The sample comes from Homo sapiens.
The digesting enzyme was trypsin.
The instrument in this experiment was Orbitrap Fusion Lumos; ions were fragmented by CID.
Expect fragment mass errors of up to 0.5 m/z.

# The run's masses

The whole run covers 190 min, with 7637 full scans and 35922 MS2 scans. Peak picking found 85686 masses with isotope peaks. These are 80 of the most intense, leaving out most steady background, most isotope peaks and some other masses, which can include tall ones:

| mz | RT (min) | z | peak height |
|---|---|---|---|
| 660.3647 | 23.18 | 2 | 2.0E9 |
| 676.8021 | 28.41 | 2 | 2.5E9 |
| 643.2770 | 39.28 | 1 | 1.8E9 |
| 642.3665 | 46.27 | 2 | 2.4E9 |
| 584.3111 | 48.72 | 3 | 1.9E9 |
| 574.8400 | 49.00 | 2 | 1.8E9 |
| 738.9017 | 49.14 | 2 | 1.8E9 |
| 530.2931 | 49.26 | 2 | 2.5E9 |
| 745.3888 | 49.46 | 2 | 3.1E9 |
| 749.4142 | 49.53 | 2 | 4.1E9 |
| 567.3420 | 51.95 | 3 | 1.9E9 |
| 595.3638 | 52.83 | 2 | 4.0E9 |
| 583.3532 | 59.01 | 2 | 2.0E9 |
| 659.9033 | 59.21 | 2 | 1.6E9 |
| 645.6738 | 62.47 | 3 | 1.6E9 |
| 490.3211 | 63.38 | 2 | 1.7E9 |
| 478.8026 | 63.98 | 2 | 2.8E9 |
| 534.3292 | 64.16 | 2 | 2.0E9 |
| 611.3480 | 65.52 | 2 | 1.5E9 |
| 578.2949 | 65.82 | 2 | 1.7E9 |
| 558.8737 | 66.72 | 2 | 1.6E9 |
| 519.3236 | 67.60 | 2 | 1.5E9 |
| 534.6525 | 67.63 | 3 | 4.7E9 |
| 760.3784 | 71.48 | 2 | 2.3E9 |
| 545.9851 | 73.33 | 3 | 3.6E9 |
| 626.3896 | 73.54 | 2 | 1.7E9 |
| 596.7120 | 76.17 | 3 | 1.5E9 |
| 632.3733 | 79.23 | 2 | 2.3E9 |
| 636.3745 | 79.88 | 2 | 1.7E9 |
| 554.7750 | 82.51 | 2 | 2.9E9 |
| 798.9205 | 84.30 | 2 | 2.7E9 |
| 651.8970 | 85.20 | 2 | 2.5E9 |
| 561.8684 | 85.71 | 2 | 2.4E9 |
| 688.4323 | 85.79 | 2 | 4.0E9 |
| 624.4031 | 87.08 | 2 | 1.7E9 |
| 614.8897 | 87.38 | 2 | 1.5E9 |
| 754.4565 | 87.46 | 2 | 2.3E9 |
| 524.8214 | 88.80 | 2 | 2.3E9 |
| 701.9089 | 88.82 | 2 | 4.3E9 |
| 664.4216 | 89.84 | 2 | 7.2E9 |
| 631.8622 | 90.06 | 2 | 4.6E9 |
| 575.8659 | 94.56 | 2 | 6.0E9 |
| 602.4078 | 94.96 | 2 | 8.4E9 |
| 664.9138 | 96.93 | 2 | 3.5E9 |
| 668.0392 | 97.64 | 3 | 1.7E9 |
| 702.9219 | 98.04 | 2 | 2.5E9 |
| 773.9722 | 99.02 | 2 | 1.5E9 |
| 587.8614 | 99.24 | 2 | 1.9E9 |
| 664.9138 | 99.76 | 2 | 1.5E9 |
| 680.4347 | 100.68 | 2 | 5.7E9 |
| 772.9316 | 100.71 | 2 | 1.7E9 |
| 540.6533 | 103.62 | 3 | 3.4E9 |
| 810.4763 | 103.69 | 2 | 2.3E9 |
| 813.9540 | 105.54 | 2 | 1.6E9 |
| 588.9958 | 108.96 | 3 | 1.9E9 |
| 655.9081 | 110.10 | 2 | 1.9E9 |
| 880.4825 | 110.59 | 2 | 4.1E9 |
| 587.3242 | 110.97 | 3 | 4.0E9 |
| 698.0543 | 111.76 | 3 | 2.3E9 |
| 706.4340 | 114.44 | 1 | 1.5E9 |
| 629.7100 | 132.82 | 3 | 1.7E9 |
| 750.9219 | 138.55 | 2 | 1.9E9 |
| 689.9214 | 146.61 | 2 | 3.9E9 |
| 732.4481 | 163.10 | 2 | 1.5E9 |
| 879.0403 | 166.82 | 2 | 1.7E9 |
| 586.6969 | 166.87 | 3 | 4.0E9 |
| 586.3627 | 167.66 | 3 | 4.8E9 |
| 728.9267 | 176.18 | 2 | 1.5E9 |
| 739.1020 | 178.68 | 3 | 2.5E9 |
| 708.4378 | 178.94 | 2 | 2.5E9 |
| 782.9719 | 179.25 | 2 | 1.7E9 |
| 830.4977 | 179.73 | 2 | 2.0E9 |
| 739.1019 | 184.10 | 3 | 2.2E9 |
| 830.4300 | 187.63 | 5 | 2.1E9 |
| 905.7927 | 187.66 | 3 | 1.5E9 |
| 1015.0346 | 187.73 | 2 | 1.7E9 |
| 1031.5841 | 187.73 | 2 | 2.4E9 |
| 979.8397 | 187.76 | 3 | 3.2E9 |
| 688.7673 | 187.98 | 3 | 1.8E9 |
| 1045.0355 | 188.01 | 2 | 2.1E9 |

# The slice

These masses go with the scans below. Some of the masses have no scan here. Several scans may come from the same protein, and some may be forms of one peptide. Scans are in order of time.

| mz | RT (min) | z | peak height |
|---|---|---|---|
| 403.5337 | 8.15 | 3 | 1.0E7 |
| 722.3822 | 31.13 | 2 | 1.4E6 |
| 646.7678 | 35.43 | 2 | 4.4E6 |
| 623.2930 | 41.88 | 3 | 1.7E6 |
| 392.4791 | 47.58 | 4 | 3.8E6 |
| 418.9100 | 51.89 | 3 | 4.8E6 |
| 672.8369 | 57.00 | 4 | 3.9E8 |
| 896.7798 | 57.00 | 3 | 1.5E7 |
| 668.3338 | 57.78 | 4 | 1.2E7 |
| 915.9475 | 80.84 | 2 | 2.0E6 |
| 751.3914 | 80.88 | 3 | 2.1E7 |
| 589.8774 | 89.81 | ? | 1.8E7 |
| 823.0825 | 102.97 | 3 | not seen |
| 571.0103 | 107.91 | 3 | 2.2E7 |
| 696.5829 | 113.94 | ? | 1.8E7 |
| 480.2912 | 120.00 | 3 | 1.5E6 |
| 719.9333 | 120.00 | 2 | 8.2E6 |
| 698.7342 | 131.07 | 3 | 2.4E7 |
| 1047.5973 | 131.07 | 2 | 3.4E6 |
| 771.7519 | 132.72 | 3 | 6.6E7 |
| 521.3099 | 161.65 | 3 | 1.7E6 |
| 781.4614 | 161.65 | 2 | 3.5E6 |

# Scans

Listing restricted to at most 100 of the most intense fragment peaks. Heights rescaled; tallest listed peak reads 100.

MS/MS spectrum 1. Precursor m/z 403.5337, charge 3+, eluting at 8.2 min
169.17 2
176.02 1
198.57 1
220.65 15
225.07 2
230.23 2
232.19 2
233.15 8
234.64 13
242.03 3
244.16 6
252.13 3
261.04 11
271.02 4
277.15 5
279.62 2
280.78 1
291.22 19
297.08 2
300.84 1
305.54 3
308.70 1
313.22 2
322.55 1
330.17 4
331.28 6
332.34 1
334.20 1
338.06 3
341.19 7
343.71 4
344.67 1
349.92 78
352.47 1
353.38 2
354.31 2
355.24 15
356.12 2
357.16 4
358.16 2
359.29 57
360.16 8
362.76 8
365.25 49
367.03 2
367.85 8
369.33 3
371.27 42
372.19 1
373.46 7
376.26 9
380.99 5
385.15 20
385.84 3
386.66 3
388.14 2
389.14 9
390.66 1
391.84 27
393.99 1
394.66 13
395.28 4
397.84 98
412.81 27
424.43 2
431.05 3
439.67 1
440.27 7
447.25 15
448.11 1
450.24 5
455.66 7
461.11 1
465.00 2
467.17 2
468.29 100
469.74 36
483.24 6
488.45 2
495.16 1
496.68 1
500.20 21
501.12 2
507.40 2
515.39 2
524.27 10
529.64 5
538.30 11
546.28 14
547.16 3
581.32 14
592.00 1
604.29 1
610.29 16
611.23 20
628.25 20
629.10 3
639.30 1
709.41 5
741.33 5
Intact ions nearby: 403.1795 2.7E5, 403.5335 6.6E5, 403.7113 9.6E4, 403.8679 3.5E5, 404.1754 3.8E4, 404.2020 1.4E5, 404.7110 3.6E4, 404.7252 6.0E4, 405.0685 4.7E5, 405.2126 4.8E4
Annotation: 234.64 b2(2+) | 271.02 y2 | 291.22 b3(2+) | 331.28 b1 | 355.24 b4(2+) | 359.29 b7(3+) | 371.27 y6(2+) | 385.15 y3 | 397.84 prec-18(3+) | 412.81 b5(2+) | 450.24 b2-18 | 468.29 b2 | 469.74 b6(2+) | 500.20 y4 | 501.12 y4 iso1 | 538.30 b7(2+) | 581.32 b3 | 611.23 y5-17 | 628.25 y5 | 629.10 y5 iso1 | 709.41 b4 | 741.33 y6
Candidates, best first:
1) (+229.16)-THIQDNHD (0.99)
Source protein: Filamin-A (FLNA, P21333)

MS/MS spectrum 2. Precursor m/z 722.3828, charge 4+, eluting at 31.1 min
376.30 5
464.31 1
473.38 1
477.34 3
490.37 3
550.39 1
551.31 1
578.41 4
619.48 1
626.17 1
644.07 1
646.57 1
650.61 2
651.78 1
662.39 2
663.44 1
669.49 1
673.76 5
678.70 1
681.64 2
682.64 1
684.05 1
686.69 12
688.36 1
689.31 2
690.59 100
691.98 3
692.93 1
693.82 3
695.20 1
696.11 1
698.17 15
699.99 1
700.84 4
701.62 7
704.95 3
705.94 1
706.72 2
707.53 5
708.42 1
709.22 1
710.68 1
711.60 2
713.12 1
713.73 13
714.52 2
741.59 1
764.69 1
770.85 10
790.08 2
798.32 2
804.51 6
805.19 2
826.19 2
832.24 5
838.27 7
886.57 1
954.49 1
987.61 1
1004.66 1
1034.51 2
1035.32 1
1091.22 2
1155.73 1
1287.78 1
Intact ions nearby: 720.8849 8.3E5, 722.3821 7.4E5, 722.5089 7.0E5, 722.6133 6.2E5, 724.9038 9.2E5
Annotation: no ion series assigned
Candidates, best first: no reliable match

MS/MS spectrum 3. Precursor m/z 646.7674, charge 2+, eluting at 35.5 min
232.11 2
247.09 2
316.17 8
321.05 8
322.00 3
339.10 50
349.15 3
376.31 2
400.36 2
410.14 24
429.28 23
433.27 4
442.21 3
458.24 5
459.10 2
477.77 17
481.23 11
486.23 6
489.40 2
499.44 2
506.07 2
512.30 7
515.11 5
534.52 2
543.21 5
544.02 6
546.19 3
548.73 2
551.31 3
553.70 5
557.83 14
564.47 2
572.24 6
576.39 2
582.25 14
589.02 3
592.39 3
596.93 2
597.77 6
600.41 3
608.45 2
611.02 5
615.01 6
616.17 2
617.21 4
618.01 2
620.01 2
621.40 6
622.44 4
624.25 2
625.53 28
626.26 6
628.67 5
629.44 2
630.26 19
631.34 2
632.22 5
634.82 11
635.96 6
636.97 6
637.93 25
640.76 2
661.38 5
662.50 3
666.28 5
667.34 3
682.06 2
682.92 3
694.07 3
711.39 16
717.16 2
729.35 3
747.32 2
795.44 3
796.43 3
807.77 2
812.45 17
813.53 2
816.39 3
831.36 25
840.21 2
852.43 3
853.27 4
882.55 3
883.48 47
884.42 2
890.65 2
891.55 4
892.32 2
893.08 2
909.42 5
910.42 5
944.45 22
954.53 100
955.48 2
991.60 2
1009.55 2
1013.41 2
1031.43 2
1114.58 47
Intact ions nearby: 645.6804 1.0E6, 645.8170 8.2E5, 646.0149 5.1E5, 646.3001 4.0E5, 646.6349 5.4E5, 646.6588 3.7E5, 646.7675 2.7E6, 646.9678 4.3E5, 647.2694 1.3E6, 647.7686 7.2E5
Annotation: 321.05 y2-18 | 339.10 y2 | 410.14 y3 | 481.23 y4 | 582.25 y5 | 637.93 prec-18(2+) | 711.39 b4 | 729.35 y6 | 812.45 b5 | 813.53 b5 iso1 | 816.39 y7 | 883.48 b6 | 884.42 b6 iso1 | 954.53 b7 | 955.48 b7 iso1 | 1114.58 b8
Candidates, best first:
1) (+229.16)-SC(+57.02)SFTAAC(+57.02)C(+57.02) (0.99)
Source protein: Ribonuclease inhibitor (RNH1, P13489)

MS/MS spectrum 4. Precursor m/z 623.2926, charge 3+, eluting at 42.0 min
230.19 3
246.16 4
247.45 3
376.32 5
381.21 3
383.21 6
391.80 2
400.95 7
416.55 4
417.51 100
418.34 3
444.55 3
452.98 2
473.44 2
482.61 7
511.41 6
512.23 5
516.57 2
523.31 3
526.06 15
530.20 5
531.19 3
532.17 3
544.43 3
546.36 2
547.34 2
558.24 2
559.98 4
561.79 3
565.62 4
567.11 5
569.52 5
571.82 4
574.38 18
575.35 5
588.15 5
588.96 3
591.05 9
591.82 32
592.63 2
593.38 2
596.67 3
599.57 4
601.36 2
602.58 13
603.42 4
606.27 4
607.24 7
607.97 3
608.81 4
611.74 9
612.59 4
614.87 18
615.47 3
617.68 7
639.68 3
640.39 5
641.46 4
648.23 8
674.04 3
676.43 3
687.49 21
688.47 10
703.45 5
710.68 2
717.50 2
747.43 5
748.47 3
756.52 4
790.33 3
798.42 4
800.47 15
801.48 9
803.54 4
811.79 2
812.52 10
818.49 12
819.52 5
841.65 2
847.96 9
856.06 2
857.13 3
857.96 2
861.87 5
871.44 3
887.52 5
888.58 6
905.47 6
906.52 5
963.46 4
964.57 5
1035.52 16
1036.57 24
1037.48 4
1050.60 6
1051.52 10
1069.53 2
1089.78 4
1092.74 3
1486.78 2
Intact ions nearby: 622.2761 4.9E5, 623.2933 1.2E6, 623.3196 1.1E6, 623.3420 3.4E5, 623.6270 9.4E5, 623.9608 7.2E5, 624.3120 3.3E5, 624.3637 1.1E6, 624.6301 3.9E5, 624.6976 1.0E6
Annotation: 246.16 y2 | 383.21 y3 | 511.41 y4 | 526.06 y8(2+) or b8-18(2+) | 574.38 b4 | 575.35 b4 iso1 | 591.05 y9(2+) | 614.87 b9(2+) | 640.39 y5 | 648.23 y10(2+) | 687.49 b5 | 688.47 b5 iso1 | 800.47 y6 | 801.48 y6 iso1 | 818.49 b6 | 819.52 b6 iso1 | 887.52 b7-18 | 905.47 b7 | 963.46 y7
Candidates, best first:
1) (+229.16)-AASDLMSYC(+57.02)EQHAR (0.99)
Source protein: Guanine nucleotide-binding protein G(I)/G(S)/G(O) subunit gamma-7 (GNG7, O60262)

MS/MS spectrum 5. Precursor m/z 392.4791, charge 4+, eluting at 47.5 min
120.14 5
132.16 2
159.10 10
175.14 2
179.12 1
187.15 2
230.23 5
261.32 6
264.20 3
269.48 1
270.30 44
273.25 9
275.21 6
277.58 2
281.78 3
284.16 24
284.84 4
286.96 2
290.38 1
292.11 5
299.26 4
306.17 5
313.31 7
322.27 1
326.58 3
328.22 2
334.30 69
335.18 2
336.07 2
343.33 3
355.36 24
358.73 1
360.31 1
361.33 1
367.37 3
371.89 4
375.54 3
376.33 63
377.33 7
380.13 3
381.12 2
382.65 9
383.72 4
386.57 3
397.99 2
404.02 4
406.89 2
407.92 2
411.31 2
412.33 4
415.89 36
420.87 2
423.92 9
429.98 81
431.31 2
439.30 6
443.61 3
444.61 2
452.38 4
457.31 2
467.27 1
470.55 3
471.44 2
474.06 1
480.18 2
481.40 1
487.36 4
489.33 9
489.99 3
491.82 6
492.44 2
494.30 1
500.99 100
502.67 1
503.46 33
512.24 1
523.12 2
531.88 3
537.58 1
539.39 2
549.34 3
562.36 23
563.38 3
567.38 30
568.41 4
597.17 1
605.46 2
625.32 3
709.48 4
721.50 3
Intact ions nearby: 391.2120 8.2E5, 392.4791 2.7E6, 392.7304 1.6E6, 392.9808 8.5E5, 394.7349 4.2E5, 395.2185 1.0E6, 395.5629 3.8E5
Annotation: 120.14 immonium F | 159.10 immonium W | 284.16 b3(2+) | 334.30 y6(3+) | 343.33 b1 | 355.36 y3(2+) | 376.33 y1 | 377.33 y1 iso1 | 412.33 b2-18 | 423.92 y4(2+) | 429.98 b6(2+) | 500.99 y6(2+) | 503.46 b7(2+) | 562.36 y2 | 563.38 y2 iso1 | 567.38 b3 | 568.41 b3 iso1 | 709.48 y3 | 721.50 b5
Candidates, best first:
1) (+229.16)-LSHPGHFWK(+229.16) (0.99)
Source protein: Kinase suppressor of Ras 1 (KSR1, Q8IVT5) (or a close relative)

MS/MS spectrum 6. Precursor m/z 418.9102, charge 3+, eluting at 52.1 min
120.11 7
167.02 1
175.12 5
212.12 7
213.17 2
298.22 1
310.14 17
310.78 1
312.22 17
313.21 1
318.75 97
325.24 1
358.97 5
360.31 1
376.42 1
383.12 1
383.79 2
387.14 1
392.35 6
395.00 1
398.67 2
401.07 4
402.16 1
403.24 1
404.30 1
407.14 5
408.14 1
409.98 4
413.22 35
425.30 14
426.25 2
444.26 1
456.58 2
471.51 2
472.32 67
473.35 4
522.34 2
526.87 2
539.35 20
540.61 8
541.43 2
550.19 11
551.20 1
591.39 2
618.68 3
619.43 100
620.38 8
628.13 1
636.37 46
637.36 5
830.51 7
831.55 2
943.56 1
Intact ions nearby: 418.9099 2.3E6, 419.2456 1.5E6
Annotation: 120.11 immonium F | 175.12 y1 | 310.14 b3(2+) or y5-17(2+) | 312.22 y2 | 318.75 y5(2+) | 358.97 b4(2+) | 392.35 y6(2+) | 413.22 prec-18(3+) | 425.30 y3 | 426.25 y3 iso1 | 472.32 b2 or b6(2+) | 522.34 y4-17 | 539.35 y4 | 619.43 b3 | 620.38 b3 iso1 | 636.37 y5 | 637.36 y5 iso1 | 830.51 b5 | 831.55 b5 iso1 | 943.56 b6
Candidates, best first:
1) (+229.16)-EIFPNLHR (0.99)
Source protein: Malignant fibrous histiocytoma-amplified sequence 1 (MFHAS1, Q9Y4C4)

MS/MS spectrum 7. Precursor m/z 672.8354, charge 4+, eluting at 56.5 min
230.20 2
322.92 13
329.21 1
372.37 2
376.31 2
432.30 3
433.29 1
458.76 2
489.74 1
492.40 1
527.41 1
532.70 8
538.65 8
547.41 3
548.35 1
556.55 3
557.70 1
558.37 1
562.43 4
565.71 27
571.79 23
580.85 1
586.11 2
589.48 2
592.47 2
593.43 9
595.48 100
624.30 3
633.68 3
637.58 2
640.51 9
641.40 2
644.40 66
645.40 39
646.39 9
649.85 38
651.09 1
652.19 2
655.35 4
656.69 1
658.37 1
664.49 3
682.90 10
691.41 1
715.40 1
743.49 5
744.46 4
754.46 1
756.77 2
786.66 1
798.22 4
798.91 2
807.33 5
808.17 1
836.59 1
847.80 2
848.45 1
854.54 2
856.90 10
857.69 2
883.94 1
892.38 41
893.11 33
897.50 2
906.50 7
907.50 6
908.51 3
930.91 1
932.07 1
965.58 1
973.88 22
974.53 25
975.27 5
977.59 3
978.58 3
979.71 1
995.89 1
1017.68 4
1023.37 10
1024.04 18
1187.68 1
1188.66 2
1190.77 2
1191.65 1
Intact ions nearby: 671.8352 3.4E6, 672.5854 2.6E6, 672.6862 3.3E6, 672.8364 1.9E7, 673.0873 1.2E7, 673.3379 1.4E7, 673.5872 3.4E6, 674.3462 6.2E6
Annotation: 322.92 y6(2+) | 432.30 y4 | 547.41 y5 | 548.35 y5 iso1 | 624.30 b9(2+) | 644.40 y6 | 743.49 y7 | 856.90 b13(2+) | 892.38 b14(2+) | 906.50 y8 | 973.88 b15(2+) | 977.59 y9 | 1023.37 b16(2+)
Candidates, best first:
1) (+229.16)-THIQDNHDGTYTVAYVPDVTGR (0.99)
Source protein: Filamin-A (FLNA, P21333)

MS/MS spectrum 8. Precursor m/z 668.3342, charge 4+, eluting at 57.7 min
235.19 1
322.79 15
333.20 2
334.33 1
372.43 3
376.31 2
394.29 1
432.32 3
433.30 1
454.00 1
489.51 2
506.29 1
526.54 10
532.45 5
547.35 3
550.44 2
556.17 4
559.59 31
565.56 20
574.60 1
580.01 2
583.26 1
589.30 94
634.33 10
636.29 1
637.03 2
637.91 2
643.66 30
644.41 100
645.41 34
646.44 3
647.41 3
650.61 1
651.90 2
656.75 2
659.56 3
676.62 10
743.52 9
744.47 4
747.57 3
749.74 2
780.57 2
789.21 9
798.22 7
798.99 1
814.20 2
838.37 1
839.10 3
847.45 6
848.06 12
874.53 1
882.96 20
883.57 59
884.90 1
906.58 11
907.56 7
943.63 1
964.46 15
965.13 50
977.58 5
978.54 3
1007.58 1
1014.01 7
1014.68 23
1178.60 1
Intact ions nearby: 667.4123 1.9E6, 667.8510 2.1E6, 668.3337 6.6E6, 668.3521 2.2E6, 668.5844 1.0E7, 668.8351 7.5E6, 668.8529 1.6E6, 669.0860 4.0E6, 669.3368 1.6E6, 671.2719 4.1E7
Annotation: 322.79 y6(2+) | 372.43 y7(2+) | 489.51 y9(2+) | 526.54 b12-18(3+) | 547.35 y5 | 565.56 b13(3+) | 589.30 y11(2+) or b14(3+) | 643.66 b15(3+) | 644.41 y6 | 645.41 y6 iso1 | 676.62 b16(3+) | 743.52 y7 | 744.47 y7 iso1 | 747.57 b11(2+) | 789.21 b12-18(2+) | 847.45 b13(2+) | 882.96 b14(2+) | 906.58 y8 | 907.56 y8 iso1 | 964.46 b15(2+) | 977.58 y9 | 978.54 y9 iso1 | 1014.01 b16(2+)
Candidates, best first:
1) (+229.16)-T(-18.01)HIQDNHDGTYTVAYVPDVTGR (0.45)
2) (+229.16)-THIQD(-18.01)NHDGTYTVAYVPDVTGR (0.25)
3) (+229.16)-THIQDNHD(-18.01)GTYTVAYVPDVTGR (0.10)
4) (+229.16)-THIQDNHDGT(-18.01)YTVAYVPDVTGR (0.05)
Source protein: Filamin-A (FLNA, P21333)

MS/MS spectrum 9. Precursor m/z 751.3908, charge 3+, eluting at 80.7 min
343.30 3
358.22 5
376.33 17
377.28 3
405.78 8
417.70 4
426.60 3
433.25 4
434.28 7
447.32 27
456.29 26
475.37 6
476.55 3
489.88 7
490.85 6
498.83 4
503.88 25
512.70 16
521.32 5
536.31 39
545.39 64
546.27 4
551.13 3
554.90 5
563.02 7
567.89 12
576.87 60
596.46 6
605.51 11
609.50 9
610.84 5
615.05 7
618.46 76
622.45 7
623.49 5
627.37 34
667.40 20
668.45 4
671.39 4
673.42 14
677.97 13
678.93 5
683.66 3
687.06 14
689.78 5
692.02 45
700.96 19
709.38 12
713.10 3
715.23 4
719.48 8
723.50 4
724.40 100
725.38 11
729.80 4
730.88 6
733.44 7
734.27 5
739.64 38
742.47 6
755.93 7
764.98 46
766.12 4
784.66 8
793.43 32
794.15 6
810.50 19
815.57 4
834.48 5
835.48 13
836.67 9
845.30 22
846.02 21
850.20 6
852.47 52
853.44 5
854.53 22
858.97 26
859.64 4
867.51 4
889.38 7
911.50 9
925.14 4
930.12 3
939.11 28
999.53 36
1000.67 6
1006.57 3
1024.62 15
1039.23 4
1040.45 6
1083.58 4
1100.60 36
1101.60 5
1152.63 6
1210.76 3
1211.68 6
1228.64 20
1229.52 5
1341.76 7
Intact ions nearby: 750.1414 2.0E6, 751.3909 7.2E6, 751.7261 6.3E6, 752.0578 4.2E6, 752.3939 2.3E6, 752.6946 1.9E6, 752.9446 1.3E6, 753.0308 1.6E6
Annotation: 343.30 b1 | 376.33 y1 | 377.28 y1 iso1 | 405.78 b5(2+) | 456.29 b6(2+) | 503.88 b7-18(2+) | 512.70 b7(2+) | 536.31 y2 | 545.39 b3 | 546.27 b3 iso1 | 567.89 b8-18(2+) | 576.87 b8(2+) | 618.46 b9-18(2+) | 627.37 b9(2+) | 667.40 y3 | 668.45 y3 iso1 | 671.39 y9(2+) | 673.42 b4 | 692.02 b10-18(2+) | 700.96 b10(2+) | 724.40 y4 | 725.38 y4 iso1 | 764.98 b11(2+) | 784.66 b12-18(2+) | 793.43 b12(2+) | 810.50 b5 | 834.48 y5-18 | 835.48 y5-17 | 836.67 y5-17 iso1 | 852.47 y5 | 853.44 y5 iso1 | 854.53 y12(2+) | 858.97 b13(2+) | 911.50 b6 | 939.11 b14(2+) | 999.53 y6 | 1000.67 y6 iso1 | 1006.57 b7-18 | 1024.62 b7 | 1100.60 y7 | 1101.60 y7 iso1 | 1152.63 b8 | 1228.64 y8 | 1229.52 y8 iso1 | 1341.76 y9
Candidates, best first:
1) (+229.16)-ISDQHTLQTFQGMC(+57.02)K(+229.16) (0.99)
Source protein: Fanconi anemia group J protein (BRIP1, Q9BX63)

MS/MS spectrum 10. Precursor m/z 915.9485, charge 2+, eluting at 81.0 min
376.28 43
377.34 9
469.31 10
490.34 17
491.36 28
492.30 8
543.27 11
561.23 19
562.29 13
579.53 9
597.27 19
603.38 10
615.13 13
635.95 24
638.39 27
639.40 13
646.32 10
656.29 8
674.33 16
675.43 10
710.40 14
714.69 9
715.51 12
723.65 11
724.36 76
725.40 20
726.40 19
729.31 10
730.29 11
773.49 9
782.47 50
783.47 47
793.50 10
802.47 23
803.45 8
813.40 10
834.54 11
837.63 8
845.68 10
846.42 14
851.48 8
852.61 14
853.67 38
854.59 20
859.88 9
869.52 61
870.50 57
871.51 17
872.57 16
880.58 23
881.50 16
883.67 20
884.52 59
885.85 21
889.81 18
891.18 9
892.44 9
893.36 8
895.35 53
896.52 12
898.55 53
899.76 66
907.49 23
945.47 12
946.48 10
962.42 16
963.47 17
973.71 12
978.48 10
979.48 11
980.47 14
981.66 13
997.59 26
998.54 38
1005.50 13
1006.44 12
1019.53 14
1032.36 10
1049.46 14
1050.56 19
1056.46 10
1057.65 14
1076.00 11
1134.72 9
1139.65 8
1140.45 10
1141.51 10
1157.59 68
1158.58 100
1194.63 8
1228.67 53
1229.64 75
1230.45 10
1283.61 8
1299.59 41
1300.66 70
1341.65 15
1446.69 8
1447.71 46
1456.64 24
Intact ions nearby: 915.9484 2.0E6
Annotation: 376.28 y1 | 377.34 y1 iso1 | 491.36 y2 | 492.30 y2 iso1 | 579.53 y8(2+) | 603.38 b6 | 638.39 y3 | 639.40 y3 iso1 | 656.29 b7-18 | 674.33 b7 | 725.40 y4 | 773.49 y12(2+) | 782.47 y5 | 851.48 y6-18 | 869.52 y6 | 945.47 b9-17 | 962.42 b9 | 997.59 y7 | 1049.46 b10 | 1157.59 y8 | 1228.67 y9 | 1299.59 y10 | 1446.69 y11
Candidates, best first:
1) IDGVFAAC(+57.02)QSGSFDK(+229.16) (0.99)
Source protein: Replication factor C subunit 4 (RFC4, P35249)

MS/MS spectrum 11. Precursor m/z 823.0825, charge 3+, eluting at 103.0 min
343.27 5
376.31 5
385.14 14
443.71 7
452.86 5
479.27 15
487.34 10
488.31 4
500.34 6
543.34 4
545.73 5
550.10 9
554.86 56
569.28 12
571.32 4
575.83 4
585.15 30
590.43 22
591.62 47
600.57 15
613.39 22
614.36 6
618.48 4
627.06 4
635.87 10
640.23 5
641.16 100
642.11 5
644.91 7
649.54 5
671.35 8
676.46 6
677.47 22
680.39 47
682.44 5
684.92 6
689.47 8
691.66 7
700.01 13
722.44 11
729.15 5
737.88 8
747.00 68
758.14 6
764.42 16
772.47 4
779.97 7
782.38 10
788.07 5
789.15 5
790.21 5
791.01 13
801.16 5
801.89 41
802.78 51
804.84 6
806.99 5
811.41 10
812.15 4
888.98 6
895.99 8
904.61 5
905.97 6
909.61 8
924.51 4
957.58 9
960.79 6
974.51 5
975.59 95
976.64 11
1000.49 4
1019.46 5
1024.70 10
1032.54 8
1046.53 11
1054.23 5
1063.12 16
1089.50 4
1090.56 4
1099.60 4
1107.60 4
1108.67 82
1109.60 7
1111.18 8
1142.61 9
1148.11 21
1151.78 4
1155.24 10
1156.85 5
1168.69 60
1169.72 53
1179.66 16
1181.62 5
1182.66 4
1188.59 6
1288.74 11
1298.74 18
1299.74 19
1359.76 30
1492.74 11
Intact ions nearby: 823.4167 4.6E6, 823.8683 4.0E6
Annotation: 376.31 y1 | 487.34 b3 | 488.31 b3 iso1 | 554.86 y8(2+) | 571.32 b10-18(2+) | 590.43 a4 or y9(2+) | 618.48 b4 | 635.87 b11-18(2+) | 644.91 b11(2+) | 671.35 b12-18(2+) or b5-18 | 677.47 y4 | 680.39 b12(2+) | 689.47 b5 | 747.00 y12(2+) | 764.42 y5 | 772.47 b14(2+) | 782.38 y13(2+) | 895.99 b16(2+) | 904.61 b7 | 924.51 y6 | 957.58 b8-18 | 975.59 b8 | 976.64 b8 iso1 | 1046.53 b19(2+) | 1108.67 y8 | 1109.60 y8 iso1 | 1142.61 b10-17 | 1179.66 y9 | 1288.74 b11 | 1359.76 b12 | 1492.74 y12
Candidates, best first:
1) (+229.16)-VASMAQSAPSEAPSC(+57.02)SPFGK(+229.16) (0.99)
Source protein: 55 kDa erythrocyte membrane protein (MPP1, Q00013)

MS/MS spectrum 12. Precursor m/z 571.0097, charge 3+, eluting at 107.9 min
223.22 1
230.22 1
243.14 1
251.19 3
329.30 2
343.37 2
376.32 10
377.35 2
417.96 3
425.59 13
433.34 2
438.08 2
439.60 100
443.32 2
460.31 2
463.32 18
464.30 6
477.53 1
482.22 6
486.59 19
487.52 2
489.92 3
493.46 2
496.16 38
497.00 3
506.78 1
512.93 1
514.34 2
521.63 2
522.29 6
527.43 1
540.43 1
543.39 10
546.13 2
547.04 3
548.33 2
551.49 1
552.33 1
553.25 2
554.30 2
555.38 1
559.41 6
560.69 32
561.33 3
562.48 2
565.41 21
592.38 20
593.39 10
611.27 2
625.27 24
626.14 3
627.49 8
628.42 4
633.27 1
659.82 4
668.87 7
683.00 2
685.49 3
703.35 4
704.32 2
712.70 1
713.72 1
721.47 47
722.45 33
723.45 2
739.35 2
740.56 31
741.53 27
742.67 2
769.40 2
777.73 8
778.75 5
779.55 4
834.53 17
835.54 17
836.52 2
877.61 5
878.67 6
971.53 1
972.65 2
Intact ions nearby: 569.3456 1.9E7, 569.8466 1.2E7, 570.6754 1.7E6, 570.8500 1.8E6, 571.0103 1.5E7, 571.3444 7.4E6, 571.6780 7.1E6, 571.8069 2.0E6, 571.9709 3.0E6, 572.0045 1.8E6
Annotation: 376.32 y1 | 377.35 y1 iso1 | 417.96 y5(2+) | 439.60 b6(2+) | 463.32 y2 | 464.30 y2 iso1 | 486.59 y6(2+) | 496.16 b7(2+) | 560.69 b8(2+) | 565.41 prec-18(3+) | 592.38 y3 | 593.39 y3 iso1 | 625.27 b9(2+) | 627.49 b4 | 628.42 b4 iso1 | 703.35 y4-18 | 704.32 y4-18 iso1 | 721.47 y4 | 740.56 b5 | 834.53 y5 | 877.61 b6
Candidates, best first:
1) (+229.16)-LNGILHIEESK(+229.16) (0.99)
Source protein: Fanconi anemia group J protein (BRIP1, Q9BX63)

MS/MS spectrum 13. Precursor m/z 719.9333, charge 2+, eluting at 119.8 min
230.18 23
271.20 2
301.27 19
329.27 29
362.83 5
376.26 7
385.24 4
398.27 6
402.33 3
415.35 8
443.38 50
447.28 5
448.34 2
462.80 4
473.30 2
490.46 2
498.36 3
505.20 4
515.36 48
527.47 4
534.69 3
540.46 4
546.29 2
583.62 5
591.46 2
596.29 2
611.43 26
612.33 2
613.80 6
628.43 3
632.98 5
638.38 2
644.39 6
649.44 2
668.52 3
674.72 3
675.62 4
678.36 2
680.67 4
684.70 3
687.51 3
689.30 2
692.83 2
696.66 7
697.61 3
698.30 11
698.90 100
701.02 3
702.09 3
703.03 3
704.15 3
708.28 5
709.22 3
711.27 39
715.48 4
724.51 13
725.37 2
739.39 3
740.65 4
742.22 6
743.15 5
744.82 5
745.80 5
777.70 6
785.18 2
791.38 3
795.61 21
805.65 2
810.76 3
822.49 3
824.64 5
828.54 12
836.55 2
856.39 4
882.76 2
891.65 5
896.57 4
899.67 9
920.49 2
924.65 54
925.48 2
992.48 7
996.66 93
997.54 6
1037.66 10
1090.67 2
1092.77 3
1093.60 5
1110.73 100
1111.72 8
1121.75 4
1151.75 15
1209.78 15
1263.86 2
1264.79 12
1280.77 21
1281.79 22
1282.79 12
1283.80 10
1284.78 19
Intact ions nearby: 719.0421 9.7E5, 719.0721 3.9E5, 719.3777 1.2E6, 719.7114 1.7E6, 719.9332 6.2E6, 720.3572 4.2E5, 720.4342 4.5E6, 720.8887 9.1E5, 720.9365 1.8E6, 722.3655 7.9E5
Annotation: 271.20 y2-17 | 301.27 a1 | 329.27 b1 | 385.24 y3-17 | 402.33 y3 | 415.35 a2 | 443.38 b2 | 498.36 y4-17 | 515.36 y4 | 540.46 b3 | 611.43 b4 | 612.33 b4 iso1 | 644.39 y5 | 711.27 prec-18(2+) | 715.48 y6 | 724.51 b5 | 725.37 b5 iso1 | 795.61 b6 | 828.54 y7 | 896.57 a7 | 899.67 y8 | 924.65 b7 | 925.48 b7 iso1 | 996.66 y9 | 997.54 y9 iso1 | 1037.66 b8 | 1092.77 y10-18 | 1110.73 y10 | 1111.72 y10 iso1 | 1151.75 b9 | 1264.79 b10
Candidates, best first:
1) (+229.16)-VNPALAELNLR (0.99)
Source protein: Ribonuclease inhibitor (RNH1, P13489)

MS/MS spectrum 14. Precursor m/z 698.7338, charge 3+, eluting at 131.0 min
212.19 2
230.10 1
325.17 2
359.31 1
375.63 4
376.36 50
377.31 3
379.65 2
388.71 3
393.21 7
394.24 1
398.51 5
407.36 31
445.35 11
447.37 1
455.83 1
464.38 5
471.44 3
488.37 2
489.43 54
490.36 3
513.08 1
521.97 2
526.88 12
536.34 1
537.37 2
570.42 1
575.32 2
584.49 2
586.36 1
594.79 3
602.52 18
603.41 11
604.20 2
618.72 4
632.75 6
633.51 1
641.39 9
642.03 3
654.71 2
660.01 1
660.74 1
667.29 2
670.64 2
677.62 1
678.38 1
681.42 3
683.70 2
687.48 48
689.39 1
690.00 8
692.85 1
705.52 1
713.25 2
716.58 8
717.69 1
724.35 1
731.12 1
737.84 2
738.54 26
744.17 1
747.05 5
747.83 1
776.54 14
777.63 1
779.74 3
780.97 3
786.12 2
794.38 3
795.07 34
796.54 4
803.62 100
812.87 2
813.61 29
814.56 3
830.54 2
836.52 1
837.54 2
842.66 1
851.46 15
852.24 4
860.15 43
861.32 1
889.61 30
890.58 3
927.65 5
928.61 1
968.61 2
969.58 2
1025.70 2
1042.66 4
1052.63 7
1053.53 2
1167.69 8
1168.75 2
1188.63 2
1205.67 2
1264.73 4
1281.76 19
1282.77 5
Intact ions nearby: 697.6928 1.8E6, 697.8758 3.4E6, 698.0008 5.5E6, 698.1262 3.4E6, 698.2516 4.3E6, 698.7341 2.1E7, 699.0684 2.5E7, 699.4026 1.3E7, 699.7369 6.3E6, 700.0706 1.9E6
Annotation: 376.36 y1 | 377.31 y1 iso1 | 407.36 y5(2+) | 445.35 b7(2+) | 464.38 y6(2+) | 471.44 y2-18 | 489.43 y2 | 490.36 y2 iso1 | 521.97 y7(2+) | 526.88 b8(2+) | 602.52 y3 | 641.39 b10(2+) | 687.48 b5-18 | 690.00 b11(2+) | 716.58 y4 | 717.69 y4 iso1 | 747.05 b12(2+) | 776.54 b6 | 777.63 b6 iso1 | 796.54 y5-17 | 803.62 b13(2+) | 813.61 y5 | 814.56 y5 iso1 | 860.15 b14(2+) | 889.61 b7 | 890.58 b7 iso1 | 927.65 y6 | 928.61 y6 iso1 | 1025.70 y7-17 | 1042.66 y7 | 1052.63 b8 | 1053.53 b8 iso1 | 1167.69 b9 | 1168.75 b9 iso1 | 1205.67 y8 | 1264.73 b10-17 | 1281.76 b10 | 1282.77 b10 iso1
Candidates, best first:
1) (+229.16)-ITSSSAIYDNPNLIK(+229.16) (0.99)
Source protein: mRNA-decapping enzyme 1B (DCP1B, Q8IZD4)

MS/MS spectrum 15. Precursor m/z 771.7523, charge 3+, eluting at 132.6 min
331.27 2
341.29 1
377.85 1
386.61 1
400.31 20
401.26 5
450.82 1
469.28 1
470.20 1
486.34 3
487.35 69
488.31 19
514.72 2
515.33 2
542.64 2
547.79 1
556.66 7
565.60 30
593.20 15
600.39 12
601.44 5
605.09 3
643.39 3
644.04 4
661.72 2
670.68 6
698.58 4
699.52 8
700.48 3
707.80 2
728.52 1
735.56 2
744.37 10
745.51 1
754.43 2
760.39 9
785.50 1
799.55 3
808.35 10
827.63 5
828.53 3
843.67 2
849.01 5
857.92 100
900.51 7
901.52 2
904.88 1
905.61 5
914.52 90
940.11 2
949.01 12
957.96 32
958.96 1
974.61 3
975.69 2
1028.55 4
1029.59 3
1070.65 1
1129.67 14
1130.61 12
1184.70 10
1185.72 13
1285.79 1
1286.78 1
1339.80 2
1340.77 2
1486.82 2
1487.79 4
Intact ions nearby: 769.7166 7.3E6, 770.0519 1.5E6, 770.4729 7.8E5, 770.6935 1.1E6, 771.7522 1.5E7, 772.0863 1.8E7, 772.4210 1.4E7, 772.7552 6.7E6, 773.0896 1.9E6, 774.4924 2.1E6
Annotation: 331.27 b1 | 400.31 y3 | 401.26 y3 iso1 | 487.35 y4 | 488.31 y4 iso1 | 565.60 b8(2+) | 593.20 y10(2+) | 600.39 y5 | 601.44 y5 iso1 | 605.09 b9-18(2+) | 643.39 b4 | 670.68 b10(2+) | 698.58 y12-18(2+) | 699.52 y6 | 700.48 y6 iso1 | 744.37 b11(2+) | 808.35 b12(2+) | 827.63 y7 | 828.53 y7 iso1 | 857.92 b13(2+) | 900.51 b6 | 901.52 b6 iso1 | 957.96 b15(2+) | 974.61 y8 | 1028.55 b7 | 1029.59 b7 iso1 | 1129.67 b8 | 1130.61 b8 iso1 | 1184.70 y10 | 1285.79 y11 | 1286.78 y11 iso1 | 1339.80 b10 | 1486.82 b11
Candidates, best first:
1) (+229.16)-TPNTEQQTPLFQVISPQR (0.99)
Source protein: mRNA-decapping enzyme 1B (DCP1B, Q8IZD4)

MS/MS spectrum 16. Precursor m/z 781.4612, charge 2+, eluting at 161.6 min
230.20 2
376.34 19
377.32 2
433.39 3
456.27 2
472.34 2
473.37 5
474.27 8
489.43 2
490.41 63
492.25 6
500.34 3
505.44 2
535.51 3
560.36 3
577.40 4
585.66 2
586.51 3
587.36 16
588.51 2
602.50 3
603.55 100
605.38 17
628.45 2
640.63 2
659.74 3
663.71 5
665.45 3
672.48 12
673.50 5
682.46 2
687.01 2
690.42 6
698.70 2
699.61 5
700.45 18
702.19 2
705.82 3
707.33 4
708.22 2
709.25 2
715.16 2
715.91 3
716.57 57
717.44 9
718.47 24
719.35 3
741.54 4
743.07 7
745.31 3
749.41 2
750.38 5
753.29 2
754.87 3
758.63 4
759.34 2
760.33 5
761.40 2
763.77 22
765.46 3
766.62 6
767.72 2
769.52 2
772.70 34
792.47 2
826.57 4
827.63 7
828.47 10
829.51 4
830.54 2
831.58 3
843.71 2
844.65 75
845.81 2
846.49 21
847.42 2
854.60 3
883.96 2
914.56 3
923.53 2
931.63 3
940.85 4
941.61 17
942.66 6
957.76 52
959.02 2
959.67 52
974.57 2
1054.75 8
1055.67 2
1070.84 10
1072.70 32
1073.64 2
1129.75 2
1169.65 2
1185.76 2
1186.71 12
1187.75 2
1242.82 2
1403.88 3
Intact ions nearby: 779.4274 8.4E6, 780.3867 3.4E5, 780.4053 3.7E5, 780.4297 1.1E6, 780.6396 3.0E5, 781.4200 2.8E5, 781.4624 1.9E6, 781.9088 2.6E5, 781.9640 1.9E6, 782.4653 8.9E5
Annotation: 376.34 y1 | 472.34 y2-18 | 473.37 y2-17 | 474.27 b5-18 | 490.41 y2 | 492.25 b5 | 577.40 a6 | 586.51 y3-17 | 587.36 b6-18 | 588.51 b6-18 iso1 | 603.55 y3 | 605.38 b6 | 672.48 y10(2+) | 700.45 b7-18 | 716.57 y4 | 717.44 y4 iso1 | 718.47 b7 | 719.35 b7 iso1 | 772.70 prec-18(2+) | 826.57 y5-18 | 827.63 y5-17 | 828.47 b8-18 | 844.65 y5 | 845.81 y5 iso1 | 846.49 b8 | 847.42 b8 iso1 | 931.63 a9 | 941.61 b9-18 | 957.76 y6 | 959.67 b9 | 1054.75 b10-18 | 1070.84 y7 | 1072.70 b10 | 1073.64 b10 iso1 | 1185.76 y8 | 1186.71 b11 | 1187.75 b11 iso1
Candidates, best first:
1) FATGDIIQIINK(+229.16) (0.99)
Source protein: 55 kDa erythrocyte membrane protein (MPP1, Q00013)

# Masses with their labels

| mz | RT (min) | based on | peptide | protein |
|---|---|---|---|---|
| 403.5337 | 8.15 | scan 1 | (+229.16)-THIQDNHD | FLNA |
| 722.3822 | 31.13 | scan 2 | not assigned | - |
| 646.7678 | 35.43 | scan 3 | (+229.16)-SC(+57.02)SFTAAC(+57.02)C(+57.02) | RNH1 |
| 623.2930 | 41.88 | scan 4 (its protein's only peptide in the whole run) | (+229.16)-AASDLMSYC(+57.02)EQHAR | GNG7 (rests on one peptide) |
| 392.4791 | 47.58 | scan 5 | (+229.16)-LSHPGHFWK(+229.16) | KSR1 (or a close relative) |
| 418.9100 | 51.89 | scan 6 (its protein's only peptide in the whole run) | (+229.16)-EIFPNLHR | MFHAS1 (rests on one peptide) |
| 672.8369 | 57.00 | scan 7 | (+229.16)-THIQDNHDGTYTVAYVPDVTGR | FLNA |
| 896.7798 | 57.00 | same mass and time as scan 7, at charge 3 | (+229.16)-THIQDNHDGTYTVAYVPDVTGR | FLNA |
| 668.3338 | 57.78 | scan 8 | (+229.16)-T(-18.01)HIQDNHDGTYTVAYVPDVTGR (site uncertain) | FLNA |
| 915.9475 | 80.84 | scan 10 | IDGVFAAC(+57.02)QSGSFDK(+229.16) | RFC4 |
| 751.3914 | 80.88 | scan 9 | (+229.16)-ISDQHTLQTFQGMC(+57.02)K(+229.16) | BRIP1 |
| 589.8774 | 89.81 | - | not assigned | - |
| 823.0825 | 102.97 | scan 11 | (+229.16)-VASMAQSAPSEAPSC(+57.02)SPFGK(+229.16) | MPP1 |
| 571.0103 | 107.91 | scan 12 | (+229.16)-LNGILHIEESK(+229.16) | BRIP1 |
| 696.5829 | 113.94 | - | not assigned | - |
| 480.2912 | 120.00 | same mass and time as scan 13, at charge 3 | (+229.16)-VNPALAELNLR | RNH1 |
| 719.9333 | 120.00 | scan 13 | (+229.16)-VNPALAELNLR | RNH1 |
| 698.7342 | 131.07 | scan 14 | (+229.16)-ITSSSAIYDNPNLIK(+229.16) | DCP1B |
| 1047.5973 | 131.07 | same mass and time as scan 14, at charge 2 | (+229.16)-ITSSSAIYDNPNLIK(+229.16) | DCP1B |
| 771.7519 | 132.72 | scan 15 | (+229.16)-TPNTEQQTPLFQVISPQR | DCP1B |
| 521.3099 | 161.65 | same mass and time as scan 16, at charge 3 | FATGDIIQIINK(+229.16) | MPP1 |
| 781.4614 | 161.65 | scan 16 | FATGDIIQIINK(+229.16) | MPP1 |

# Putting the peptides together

- Scans 1, 7 and 8: 2 peptides of Filamin-A (FLNA, P21333). These scans cover residues 1594-1615 of its 2647 residues.
- Scans 3 and 13: 2 peptides of Ribonuclease inhibitor (RNH1, P13489). These scans cover residues 54-64 and 322-330 of its 461 residues.
- Scans 9 and 12: 2 peptides of Fanconi anemia group J protein (BRIP1, Q9BX63). These scans cover residues 319-333 and 1195-1205 of its 1249 residues.
- Scans 11 and 16: 2 peptides of 55 kDa erythrocyte membrane protein (MPP1, Q00013). These scans cover residues 186-197 and 228-247 of its 466 residues.
- Scans 14 and 15: 2 peptides of mRNA-decapping enzyme 1B (DCP1B, Q8IZD4). These scans cover residues 184-198 and 497-514 of its 617 residues.